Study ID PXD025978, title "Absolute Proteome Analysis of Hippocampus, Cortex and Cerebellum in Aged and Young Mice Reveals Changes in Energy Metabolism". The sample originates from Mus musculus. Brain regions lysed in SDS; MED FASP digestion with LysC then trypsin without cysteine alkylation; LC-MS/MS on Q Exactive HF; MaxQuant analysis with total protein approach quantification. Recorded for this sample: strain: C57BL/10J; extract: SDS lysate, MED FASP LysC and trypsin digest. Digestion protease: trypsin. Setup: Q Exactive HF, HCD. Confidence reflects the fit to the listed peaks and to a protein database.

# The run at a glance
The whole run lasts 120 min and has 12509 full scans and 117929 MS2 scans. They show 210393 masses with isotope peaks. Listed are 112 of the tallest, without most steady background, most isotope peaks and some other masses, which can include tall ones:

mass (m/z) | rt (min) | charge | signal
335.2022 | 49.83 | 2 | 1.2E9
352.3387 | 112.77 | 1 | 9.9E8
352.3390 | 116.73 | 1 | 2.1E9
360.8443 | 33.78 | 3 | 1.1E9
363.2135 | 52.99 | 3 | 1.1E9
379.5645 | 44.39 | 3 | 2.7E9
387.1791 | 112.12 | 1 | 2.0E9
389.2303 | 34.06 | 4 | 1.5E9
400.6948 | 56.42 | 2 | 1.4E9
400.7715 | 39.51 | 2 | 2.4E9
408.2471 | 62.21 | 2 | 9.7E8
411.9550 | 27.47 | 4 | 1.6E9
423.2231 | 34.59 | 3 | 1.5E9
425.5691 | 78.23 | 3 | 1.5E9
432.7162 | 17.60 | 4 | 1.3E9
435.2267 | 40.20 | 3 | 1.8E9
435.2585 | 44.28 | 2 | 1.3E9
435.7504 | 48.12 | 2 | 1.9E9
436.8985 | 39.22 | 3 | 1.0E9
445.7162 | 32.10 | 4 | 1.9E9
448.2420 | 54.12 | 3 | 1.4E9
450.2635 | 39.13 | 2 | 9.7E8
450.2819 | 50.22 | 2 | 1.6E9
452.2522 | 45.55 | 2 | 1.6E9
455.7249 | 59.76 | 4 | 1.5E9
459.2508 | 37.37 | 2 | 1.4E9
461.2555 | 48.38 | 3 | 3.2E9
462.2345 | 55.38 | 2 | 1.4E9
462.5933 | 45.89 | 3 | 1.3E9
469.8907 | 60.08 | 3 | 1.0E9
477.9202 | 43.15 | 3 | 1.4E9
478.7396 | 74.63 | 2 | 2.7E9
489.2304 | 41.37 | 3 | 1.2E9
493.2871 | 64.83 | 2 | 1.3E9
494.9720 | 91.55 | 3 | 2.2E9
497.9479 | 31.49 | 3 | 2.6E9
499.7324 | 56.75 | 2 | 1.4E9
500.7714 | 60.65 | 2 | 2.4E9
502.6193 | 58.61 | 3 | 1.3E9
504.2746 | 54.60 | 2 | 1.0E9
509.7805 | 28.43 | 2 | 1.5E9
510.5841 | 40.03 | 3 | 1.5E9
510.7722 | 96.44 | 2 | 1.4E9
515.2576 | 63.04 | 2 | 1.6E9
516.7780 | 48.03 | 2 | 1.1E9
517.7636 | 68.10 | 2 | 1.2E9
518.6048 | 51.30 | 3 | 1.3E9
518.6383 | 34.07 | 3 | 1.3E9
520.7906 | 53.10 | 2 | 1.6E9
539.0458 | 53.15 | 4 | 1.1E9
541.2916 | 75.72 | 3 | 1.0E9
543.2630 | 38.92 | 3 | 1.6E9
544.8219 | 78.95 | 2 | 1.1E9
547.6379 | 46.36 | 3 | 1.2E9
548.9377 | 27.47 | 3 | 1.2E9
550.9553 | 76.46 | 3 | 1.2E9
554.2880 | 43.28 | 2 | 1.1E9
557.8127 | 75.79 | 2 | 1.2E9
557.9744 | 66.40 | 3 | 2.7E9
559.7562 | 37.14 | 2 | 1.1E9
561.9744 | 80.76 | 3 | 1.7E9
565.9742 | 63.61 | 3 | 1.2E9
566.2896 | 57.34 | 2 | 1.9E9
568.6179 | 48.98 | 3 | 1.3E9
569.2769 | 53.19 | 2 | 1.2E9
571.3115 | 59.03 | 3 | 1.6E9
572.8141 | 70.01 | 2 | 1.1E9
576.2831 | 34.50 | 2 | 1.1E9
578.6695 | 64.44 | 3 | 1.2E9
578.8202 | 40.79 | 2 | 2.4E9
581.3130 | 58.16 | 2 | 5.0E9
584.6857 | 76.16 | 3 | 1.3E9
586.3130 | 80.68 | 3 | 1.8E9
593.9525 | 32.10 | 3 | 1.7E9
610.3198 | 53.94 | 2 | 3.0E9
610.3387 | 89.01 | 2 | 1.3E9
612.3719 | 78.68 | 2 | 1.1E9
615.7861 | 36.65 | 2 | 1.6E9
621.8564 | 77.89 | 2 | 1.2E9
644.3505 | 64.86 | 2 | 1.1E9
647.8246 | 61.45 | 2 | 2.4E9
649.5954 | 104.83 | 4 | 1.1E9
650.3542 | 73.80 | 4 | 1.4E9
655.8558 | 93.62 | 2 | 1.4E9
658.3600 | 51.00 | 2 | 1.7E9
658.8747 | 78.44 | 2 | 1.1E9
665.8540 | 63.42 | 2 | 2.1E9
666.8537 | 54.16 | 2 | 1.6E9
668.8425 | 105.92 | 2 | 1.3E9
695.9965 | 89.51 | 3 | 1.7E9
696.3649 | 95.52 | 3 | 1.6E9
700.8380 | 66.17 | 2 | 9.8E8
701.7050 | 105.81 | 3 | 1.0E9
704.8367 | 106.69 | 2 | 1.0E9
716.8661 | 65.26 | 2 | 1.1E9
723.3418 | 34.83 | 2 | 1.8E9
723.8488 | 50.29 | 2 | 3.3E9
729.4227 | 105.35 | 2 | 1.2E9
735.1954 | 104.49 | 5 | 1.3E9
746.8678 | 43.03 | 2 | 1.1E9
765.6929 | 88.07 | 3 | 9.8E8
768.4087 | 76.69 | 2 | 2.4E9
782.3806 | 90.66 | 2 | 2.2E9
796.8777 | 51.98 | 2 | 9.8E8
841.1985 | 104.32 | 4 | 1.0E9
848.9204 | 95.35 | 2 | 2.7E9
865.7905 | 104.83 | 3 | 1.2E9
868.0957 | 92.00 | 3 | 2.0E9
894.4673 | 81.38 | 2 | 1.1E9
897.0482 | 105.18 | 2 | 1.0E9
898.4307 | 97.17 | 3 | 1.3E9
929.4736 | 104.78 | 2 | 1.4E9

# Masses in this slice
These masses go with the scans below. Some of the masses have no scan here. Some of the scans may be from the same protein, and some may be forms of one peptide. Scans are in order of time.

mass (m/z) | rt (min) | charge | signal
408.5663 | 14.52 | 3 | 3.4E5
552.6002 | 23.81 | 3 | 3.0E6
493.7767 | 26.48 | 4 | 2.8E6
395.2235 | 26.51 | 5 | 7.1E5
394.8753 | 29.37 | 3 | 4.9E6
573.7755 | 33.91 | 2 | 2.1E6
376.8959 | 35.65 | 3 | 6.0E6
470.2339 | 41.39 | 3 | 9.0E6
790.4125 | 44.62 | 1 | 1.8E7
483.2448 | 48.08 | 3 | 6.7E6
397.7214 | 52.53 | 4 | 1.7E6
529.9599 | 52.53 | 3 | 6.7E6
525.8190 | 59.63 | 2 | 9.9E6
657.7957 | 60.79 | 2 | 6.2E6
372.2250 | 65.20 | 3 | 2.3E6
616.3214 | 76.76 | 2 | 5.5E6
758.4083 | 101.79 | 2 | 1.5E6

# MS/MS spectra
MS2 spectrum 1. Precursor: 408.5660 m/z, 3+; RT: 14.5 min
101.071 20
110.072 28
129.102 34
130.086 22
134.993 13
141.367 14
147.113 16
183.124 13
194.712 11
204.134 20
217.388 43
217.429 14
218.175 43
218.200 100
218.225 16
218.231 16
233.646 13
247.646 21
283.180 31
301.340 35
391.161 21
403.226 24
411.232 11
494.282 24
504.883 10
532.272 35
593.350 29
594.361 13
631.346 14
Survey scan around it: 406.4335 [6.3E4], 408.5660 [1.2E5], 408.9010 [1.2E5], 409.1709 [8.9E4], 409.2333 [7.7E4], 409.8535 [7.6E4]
Peak identities:
101.071,imm(Q)
110.072,imm(H)
129.102,y1-H2O
130.086,y1-NH3
147.113,y1
204.134,y2
247.646,b4++
403.226,y4
411.232,b7++
494.282,b4
532.272,y5
593.350,b5
631.346,y6
Putative IDs:
#1 HRVTVVEAQGK	99%
From: RILP-like protein 1 (Rilpl1, Q9JJC6)

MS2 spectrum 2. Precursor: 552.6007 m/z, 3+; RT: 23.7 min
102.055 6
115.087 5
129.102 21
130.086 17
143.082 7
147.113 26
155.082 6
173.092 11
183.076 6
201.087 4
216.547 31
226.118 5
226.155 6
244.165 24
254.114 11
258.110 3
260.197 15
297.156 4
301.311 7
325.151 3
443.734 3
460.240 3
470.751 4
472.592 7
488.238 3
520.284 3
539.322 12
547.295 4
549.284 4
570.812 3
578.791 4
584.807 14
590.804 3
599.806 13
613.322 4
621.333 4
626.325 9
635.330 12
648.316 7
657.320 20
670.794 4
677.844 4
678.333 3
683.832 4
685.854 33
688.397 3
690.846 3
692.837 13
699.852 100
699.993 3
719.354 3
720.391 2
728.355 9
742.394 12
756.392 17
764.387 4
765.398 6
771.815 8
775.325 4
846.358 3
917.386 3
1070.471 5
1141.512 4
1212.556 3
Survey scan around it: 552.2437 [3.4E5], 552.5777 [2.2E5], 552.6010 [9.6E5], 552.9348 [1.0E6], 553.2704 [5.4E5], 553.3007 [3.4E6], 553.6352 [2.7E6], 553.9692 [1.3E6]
Peak identities:
102.055,a1
129.102,y1-H2O
130.086,y1-NH3
147.113,y1
173.092,a2
183.076,b2-H2O
201.087,b2
226.155,y2-H2O
244.165,y2
254.114,b3-H2O
258.110,internal AAD
325.151,b4-H2O
539.322,y5
549.284,y10++
590.804,y11-H2O++
599.806,y11++
648.316,y12-H2O++
657.320,y12++
683.832,y13-H2O++
692.837,y13++
719.354,y14-H2O++
728.355,y14++
Putative IDs:
#1 EAAADTSGREEPPTPK	99%
From: Formin-like protein 1 (Fmnl1, Q9JL26)

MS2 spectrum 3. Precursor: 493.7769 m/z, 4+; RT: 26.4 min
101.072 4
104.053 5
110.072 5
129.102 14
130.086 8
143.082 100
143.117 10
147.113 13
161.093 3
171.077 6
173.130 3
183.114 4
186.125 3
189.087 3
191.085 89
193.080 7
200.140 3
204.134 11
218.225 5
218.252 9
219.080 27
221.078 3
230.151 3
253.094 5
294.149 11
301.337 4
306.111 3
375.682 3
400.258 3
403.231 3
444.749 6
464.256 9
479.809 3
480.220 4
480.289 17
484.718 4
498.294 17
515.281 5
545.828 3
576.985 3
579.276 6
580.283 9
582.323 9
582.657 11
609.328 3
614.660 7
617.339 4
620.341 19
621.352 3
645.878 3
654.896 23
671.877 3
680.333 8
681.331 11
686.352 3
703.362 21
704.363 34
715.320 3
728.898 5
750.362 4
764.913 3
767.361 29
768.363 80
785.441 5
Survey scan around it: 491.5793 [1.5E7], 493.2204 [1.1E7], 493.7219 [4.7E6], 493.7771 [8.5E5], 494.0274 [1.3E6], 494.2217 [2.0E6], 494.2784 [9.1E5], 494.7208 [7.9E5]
Against scan 1, the neutral mass is about 748.40 Da heavier. Recurring here: scan 1's y1, y2 and y4. Moved by the same mass, divided by the ion's charge: scan 1's b7++ to 785.441 (b13++ here).
Peak identities:
101.072,imm(Q)
110.072,imm(H)
129.102,y1-H2O
130.086,y1-NH3
147.113,y1
186.125,y2-H2O
200.140,a2
204.134,y2
403.231,y4
480.220,b4
498.294,y13+++
582.323,y15+++
582.657,y15+++ 13C
609.328,b16+++
620.341,y16+++
785.441,b13++
Putative IDs:
#1 INHDLRHRVTVVEAQGK	90%
From: RILP-like protein 1 (Rilpl1, Q9JJC6)
Likely co-fragmented peptide: SMSTDGLM(+15.99)K (2+), giving b2 219.080, y2 294.149, b3 306.111, y4 464.256, y6 680.333, y7 767.361

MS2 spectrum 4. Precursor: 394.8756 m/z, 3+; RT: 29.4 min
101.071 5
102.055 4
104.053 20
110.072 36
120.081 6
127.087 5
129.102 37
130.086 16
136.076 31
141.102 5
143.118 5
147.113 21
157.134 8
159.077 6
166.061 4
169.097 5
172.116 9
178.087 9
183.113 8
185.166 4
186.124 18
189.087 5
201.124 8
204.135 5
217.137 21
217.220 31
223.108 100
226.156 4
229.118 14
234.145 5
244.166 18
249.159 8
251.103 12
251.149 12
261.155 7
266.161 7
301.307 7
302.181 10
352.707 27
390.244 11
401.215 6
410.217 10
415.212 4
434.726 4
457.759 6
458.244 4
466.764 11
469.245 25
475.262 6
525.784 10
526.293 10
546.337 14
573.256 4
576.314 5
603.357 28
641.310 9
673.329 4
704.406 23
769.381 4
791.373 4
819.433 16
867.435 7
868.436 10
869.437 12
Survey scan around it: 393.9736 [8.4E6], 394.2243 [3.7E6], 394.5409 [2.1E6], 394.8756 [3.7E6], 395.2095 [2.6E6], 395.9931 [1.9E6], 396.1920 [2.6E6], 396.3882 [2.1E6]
Peak identities:
129.102,y1-H2O
130.086,y1-NH3
136.076,imm(Y)
147.113,y1
159.077,internal TG
201.124,internal LD-CO
223.108,a2
229.118,internal LD
251.103,b2
302.181,y6++
352.707,y7++
390.244,y3
401.215,y8-H2O++
410.217,y8++
457.759,y9-H2O++
458.244,y9-NH3++
466.764,y9++
546.337,y5
603.357,y6
704.406,y7
819.433,y8
Putative IDs:
#1 SYLDTGGVSRK	99%
From: Formin-like protein 1 (Fmnl1, Q9JL26)

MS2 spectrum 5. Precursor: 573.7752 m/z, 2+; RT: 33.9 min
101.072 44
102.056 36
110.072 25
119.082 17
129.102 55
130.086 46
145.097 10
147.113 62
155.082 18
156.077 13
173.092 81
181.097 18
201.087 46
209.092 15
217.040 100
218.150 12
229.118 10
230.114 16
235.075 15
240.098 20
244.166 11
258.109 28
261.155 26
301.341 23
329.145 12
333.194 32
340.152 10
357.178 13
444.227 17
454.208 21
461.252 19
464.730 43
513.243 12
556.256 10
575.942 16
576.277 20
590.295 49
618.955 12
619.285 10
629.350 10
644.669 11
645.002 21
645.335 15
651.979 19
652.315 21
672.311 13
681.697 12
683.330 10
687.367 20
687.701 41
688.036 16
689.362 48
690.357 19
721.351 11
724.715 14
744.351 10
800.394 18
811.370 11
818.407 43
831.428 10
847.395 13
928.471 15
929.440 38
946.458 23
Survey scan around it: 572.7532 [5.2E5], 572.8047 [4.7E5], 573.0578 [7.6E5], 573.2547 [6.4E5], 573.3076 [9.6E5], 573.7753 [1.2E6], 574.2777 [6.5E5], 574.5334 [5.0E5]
Peak identities:
101.072,imm(Q)
102.056,imm(E)
129.102,y1-H2O
130.086,y1-NH3
147.113,y1
173.092,a2
201.087,b2
329.145,b3
333.194,y2
357.178,internal QEV
444.227,y3-NH3
461.252,y3
464.730,y7-H2O++
590.295,y4
689.362,y5
800.394,y6-H2O
818.407,y6
929.440,y7-NH3
946.458,y7
Putative IDs:
#1 AEQEVEQWK	99%
From: Formin-like protein 1 (Fmnl1, Q9JL26)

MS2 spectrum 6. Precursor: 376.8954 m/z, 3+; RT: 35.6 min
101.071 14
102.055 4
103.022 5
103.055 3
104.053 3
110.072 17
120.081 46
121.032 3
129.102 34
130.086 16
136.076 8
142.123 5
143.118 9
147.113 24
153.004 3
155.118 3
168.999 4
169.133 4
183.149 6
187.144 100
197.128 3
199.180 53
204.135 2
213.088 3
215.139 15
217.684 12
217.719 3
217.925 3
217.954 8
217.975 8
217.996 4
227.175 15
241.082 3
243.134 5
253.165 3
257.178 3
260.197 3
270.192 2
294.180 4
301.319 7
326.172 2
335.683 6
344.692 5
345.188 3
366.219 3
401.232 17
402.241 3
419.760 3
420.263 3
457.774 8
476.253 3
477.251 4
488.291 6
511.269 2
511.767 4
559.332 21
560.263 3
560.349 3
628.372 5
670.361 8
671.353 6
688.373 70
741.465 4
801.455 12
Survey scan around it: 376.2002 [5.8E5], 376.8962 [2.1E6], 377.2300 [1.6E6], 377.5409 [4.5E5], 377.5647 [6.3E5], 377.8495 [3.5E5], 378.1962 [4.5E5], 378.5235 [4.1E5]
Peak identities:
102.055,imm(E)
129.102,y1-H2O
130.086,y1-NH3
147.113,y1
187.144,a2
197.128,b2-H2O
199.180,internal IL-CO
215.139,b2
227.175,internal IL
243.134,internal IE
335.683,y6-H2O++
344.692,y6++
401.232,y7++
457.774,y8++
488.291,y4
559.332,y5
670.361,y6-H2O
671.353,y6-NH3
688.373,y6
801.455,y7
Putative IDs:
#1 TILIEANRAK	99%
From: Formin-like protein 1 (Fmnl1, Q9JL26)

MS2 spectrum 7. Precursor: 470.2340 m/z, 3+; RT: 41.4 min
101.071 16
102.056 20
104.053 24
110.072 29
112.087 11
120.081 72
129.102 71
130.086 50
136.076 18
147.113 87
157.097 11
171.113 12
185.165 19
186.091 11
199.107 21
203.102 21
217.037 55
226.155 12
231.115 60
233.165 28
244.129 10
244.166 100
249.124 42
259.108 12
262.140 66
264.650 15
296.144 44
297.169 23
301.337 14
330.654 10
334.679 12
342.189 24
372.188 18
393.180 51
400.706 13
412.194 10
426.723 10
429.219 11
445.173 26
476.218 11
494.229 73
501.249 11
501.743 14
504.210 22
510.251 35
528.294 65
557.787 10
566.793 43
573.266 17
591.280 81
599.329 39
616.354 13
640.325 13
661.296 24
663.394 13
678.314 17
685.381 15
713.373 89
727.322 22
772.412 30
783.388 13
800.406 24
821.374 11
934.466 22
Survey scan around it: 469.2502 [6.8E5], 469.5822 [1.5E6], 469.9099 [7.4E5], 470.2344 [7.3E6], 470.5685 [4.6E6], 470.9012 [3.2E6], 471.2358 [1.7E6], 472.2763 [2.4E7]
Peak identities:
102.056,a1
104.053,imm(M)
112.087,imm(R-NH3)
120.081,imm(F)
129.102,y1-H2O
130.086,y1-NH3
147.113,y1
171.113,internal PT-CO
199.107,internal PT
244.129,y2-H2O
249.124,a2
259.108,b2-H2O
262.140,y2
264.650,b4-H2O++
296.144,y5++
330.654,y6-H2O++
342.189,internal RAN
372.188,b3-H2O
393.180,y3
400.706,b7-H2O++
429.219,internal RANS
445.173,internal PTMD
476.218,y4-H2O
494.229,y4
501.249,y9-H2O++
510.251,y9++
528.294,b4-H2O
557.787,y10-H2O++
566.793,y10++
573.266,y5-H2O
591.280,y5
599.329,b5-H2O
640.325,y11++
678.314,y6
713.373,b6-H2O
800.406,b7-H2O
Putative IDs:
#1 EFLRANSPTMDK	99%
From: Formin-like protein 1 (Fmnl1, Q9JL26)

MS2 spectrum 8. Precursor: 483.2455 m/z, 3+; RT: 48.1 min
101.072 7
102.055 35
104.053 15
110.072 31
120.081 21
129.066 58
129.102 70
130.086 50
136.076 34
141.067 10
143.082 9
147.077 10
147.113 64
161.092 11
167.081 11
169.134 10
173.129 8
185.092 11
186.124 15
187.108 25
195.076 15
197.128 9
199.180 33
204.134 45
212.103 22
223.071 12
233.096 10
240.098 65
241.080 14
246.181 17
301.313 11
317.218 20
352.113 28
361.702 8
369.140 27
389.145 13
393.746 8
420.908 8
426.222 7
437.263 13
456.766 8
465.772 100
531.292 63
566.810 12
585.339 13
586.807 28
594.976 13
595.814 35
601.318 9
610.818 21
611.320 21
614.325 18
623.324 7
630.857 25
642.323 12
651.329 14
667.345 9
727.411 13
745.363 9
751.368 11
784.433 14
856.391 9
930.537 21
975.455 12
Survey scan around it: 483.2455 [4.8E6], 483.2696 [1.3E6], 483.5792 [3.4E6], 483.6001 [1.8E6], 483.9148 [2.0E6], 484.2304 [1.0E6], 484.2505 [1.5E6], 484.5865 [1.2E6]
Peak identities:
101.072,imm(Q)
102.055,a1
104.053,imm(M)
129.102,y1-H2O
130.086,y1-NH3
147.113,y1
186.124,y2-H2O
187.108,y2-NH3
204.134,y2
240.098,b2-H2O
241.080,b2-NH3
317.218,y3
369.140,b3-H2O
393.746,y7++
437.263,y8++
456.766,y9-H2O++
465.772,y9++
531.292,y10++
586.807,y11-H2O++
595.814,y11++
651.329,y12-NH3++
930.537,y9
Putative IDs:
#1 EQEMGSLRAELGK	99%
From: RILP-like protein 1 (Rilpl1, Q9JJC6)

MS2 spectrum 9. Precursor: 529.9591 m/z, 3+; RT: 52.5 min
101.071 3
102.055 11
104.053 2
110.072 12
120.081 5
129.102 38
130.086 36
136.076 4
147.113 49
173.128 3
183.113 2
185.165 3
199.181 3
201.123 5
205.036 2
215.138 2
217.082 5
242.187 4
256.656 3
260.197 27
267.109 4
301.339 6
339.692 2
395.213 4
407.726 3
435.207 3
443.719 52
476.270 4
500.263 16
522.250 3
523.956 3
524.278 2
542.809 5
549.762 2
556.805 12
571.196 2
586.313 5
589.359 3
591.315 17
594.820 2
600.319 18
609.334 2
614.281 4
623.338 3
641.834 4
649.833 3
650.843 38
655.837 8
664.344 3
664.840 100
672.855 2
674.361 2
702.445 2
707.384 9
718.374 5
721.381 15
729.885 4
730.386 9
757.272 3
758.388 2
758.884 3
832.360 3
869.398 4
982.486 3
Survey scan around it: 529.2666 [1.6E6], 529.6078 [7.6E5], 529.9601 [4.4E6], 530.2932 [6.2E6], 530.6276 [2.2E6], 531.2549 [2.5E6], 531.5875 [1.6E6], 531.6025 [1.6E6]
Peak identities:
101.071,imm(Q)
102.055,imm(E)
104.053,imm(M)
129.102,y1-H2O
130.086,y1-NH3
147.113,y1
173.128,internal IS-CO
183.113,internal IS-H2O
201.123,internal IS
217.082,internal SE
242.187,y2-H2O
256.656,b4++
260.197,y2
435.207,b7-NH3++
443.719,b7++
476.270,y4
500.263,b8++
523.956,p-H2O+++
524.278,p-NH3+++
556.805,b9++
589.359,y5
591.315,b10-H2O++
600.319,b10++
623.338,b5-NH3
655.837,b11-H2O++
664.840,b11++
702.445,y6
721.381,b12++
869.398,b7-NH3
982.486,b8-NH3
Putative IDs:
#1 ARRQQMDLISELK	99%
From: Formin-like protein 1 (Fmnl1, Q9JL26)

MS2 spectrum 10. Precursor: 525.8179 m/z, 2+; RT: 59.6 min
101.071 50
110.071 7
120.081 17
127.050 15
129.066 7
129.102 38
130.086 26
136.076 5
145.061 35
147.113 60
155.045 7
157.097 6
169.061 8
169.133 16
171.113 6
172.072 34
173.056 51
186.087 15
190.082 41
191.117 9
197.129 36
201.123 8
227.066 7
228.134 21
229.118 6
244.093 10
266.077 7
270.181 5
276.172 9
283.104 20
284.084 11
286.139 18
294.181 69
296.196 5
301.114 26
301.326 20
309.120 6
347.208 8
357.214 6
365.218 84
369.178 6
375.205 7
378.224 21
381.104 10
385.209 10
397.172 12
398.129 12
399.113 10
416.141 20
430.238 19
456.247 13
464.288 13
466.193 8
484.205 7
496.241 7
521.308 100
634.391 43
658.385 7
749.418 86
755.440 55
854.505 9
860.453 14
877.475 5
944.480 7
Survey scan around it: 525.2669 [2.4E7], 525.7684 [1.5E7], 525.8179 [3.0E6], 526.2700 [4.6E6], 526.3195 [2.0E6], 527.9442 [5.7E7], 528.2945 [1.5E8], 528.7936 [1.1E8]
Peak identities:
169.133,a2
197.129,b2
296.196,b3
378.224,y7++
464.288,b9-H2O++
658.385,y6
755.440,y7
854.505,y8
Putative IDs:
#1 VPVPTVVRPS	35%
From: Formin-like protein 1 (Fmnl1, Q9JL26), if the peptide is right

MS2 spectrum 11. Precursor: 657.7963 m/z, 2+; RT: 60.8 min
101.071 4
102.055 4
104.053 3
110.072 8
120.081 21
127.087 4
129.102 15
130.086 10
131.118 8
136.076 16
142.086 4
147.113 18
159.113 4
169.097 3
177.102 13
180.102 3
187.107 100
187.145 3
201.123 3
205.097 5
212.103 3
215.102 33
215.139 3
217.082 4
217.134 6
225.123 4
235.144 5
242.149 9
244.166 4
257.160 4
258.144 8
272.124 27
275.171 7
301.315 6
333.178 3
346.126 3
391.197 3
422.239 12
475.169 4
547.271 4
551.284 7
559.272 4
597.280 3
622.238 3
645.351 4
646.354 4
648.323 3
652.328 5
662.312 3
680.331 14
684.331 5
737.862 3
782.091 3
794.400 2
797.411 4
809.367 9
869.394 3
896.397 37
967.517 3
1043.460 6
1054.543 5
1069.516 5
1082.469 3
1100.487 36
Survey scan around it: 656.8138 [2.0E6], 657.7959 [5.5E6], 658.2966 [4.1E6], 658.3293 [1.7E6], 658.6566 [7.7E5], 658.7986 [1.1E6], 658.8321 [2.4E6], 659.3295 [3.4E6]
Peak identities:
101.071,imm(Q)
102.055,imm(E)
120.081,imm(F)
129.102,y1-H2O
130.086,y1-NH3
147.113,y1
177.102,internal GF-CO
187.107,a2
205.097,internal GF
215.102,b2
217.082,internal SE
257.160,y2-H2O
258.144,y2-NH3
272.124,b3
275.171,y2
346.126,internal SEE
391.197,internal VGFS
422.239,y3
475.169,internal SEEE
551.284,y4
662.312,y5-H2O
809.367,y6
896.397,y7
1043.460,y8
1082.469,y9-H2O
1100.487,y9
Putative IDs:
#1 DVGFSEEEFQK	99%
From: RILP-like protein 1 (Rilpl1, Q9JJC6)

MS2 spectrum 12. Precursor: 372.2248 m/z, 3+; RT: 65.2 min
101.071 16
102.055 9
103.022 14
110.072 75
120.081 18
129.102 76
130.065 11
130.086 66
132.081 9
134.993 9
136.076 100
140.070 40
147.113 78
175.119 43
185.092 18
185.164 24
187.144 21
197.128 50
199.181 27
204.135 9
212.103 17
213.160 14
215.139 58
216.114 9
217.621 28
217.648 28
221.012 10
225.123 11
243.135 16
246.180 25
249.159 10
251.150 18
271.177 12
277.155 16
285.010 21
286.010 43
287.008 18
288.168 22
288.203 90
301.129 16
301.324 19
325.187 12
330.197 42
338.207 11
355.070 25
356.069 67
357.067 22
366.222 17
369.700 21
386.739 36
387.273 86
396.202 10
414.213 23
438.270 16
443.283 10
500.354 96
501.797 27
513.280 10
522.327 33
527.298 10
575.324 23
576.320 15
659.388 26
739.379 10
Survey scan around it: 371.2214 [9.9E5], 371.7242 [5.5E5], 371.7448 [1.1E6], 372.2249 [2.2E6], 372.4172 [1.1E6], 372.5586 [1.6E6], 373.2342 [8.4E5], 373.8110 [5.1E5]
Peak identities:
101.071,a1
110.072,imm(H)
129.102,y1-H2O
130.086,y1-NH3
136.076,imm(Y)
147.113,y1
212.103,b2-H2O
246.180,y2
288.168,b5-H2O++
325.187,b3-H2O
330.197,y5++
366.222,p-H2O+++
369.700,b6-H2O++
386.739,y6++
414.213,internal LHY
438.270,b4-H2O
443.283,y7++
513.280,internal HYLV
522.327,y4
527.298,internal LLHY
575.324,b5-H2O
659.388,y5
739.379,b6-NH3
Putative IDs:
#1 QTLLHYLVK	99%
From: Formin-like protein 1 (Fmnl1, Q9JL26)

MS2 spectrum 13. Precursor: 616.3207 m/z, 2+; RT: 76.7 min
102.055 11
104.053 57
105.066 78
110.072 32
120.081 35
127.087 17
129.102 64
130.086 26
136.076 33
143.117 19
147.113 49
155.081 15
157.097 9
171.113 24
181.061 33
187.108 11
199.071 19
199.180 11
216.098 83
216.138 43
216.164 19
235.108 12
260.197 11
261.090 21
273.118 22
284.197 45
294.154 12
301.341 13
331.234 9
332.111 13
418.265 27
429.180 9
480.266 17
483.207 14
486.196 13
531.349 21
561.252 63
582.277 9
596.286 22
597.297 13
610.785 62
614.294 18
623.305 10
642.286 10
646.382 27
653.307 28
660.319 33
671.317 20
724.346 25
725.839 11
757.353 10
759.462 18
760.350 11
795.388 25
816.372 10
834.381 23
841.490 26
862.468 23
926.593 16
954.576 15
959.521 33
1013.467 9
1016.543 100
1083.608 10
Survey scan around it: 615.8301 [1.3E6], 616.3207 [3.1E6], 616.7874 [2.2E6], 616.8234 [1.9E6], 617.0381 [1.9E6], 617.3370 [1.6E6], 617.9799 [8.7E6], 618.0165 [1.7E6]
Peak identities:
129.102,y1-H2O
130.086,y1-NH3
147.113,y1
199.071,b2-NH3
216.098,b2
260.197,y2
273.118,b3
331.234,y3
418.265,y4
429.180,internal PCLD
480.266,y9++
531.349,y5
646.382,y6
759.462,y7
862.468,y8
959.521,y9
1016.543,y10
Putative IDs:
#1 SQGPCLDISALK	99%
From: Formin-like protein 1 (Fmnl1, Q9JL26)
Likely co-fragmented peptide: VGHGEPSDRADVVMSMATDDFVK (4+), giving b2 157.097, b3 294.154, y5 623.305, y6 724.346, y7 795.388

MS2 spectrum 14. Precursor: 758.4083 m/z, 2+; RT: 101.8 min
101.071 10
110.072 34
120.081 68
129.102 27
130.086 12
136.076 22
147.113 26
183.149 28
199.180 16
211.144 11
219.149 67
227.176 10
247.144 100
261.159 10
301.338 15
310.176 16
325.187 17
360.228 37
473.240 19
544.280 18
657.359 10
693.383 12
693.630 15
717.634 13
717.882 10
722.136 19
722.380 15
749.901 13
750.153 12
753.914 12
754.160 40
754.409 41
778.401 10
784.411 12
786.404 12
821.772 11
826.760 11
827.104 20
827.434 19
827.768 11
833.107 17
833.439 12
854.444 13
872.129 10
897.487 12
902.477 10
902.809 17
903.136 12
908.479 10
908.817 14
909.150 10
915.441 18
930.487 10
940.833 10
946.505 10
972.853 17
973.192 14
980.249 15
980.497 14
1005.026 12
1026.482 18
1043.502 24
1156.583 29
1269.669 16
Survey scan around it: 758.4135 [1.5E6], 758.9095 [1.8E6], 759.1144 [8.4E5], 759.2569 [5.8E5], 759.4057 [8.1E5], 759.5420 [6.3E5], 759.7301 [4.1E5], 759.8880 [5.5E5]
Peak identities:
101.071,imm(Q)
120.081,imm(F)
129.102,y1-H2O
130.086,y1-NH3
136.076,imm(Y)
147.113,y1
199.180,internal LL-CO
219.149,a2
227.176,internal LL
247.144,b2
261.159,internal FL
310.176,y2
360.228,b3
473.240,y3
544.280,y4
657.359,y5
749.901,p-NH3++
786.404,y6
915.441,y7
1026.482,y8-NH3
1043.502,y8
1156.583,y9
1269.669,y10
Putative IDs:
#1 VFLLQEELAYYK	99%
From: RILP-like protein 1 (Rilpl1, Q9JJC6)

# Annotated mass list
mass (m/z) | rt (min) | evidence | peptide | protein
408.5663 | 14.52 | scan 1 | HRVTVVEAQGK | Rilpl1
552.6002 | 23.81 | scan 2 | EAAADTSGREEPPTPK | Fmnl1
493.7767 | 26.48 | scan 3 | INHDLRHRVTVVEAQGK | Rilpl1
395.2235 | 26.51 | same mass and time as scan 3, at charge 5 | INHDLRHRVTVVEAQGK | Rilpl1
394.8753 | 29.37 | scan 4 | SYLDTGGVSRK | Fmnl1
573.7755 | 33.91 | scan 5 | AEQEVEQWK | Fmnl1
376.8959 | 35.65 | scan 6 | TILIEANRAK | Fmnl1
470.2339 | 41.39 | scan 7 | EFLRANSPTMDK | Fmnl1
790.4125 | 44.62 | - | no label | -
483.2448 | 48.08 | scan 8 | EQEMGSLRAELGK | Rilpl1
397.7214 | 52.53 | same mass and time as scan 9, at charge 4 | ARRQQMDLISELK | Fmnl1
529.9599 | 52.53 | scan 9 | ARRQQMDLISELK | Fmnl1
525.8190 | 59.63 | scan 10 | VPVPTVVRPS (only a guess) | Fmnl1, if the peptide is right
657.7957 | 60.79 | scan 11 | DVGFSEEEFQK | Rilpl1
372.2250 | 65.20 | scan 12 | QTLLHYLVK | Fmnl1
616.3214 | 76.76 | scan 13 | SQGPCLDISALK | Fmnl1
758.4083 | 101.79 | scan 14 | VFLLQEELAYYK | Rilpl1

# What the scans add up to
- Scans 1, 3, 8, 11 and 14: 5 peptides of RILP-like protein 1 (Rilpl1, Q9JJC6). These scans cover residues 141-151, 204-220, 237-249 and 316-327 of its 406 residues.
- Scans 2, 4, 5, 6, 7, 9, 12 and 13: 8 peptides of Formin-like protein 1 (Fmnl1, Q9JL26). These scans cover residues 89-99, 680-691, 702-711, 872-880, 939-950, 995-1003, 1005-1020 and 1025-1037 of its 1094 residues. Scan 10 may belong here too.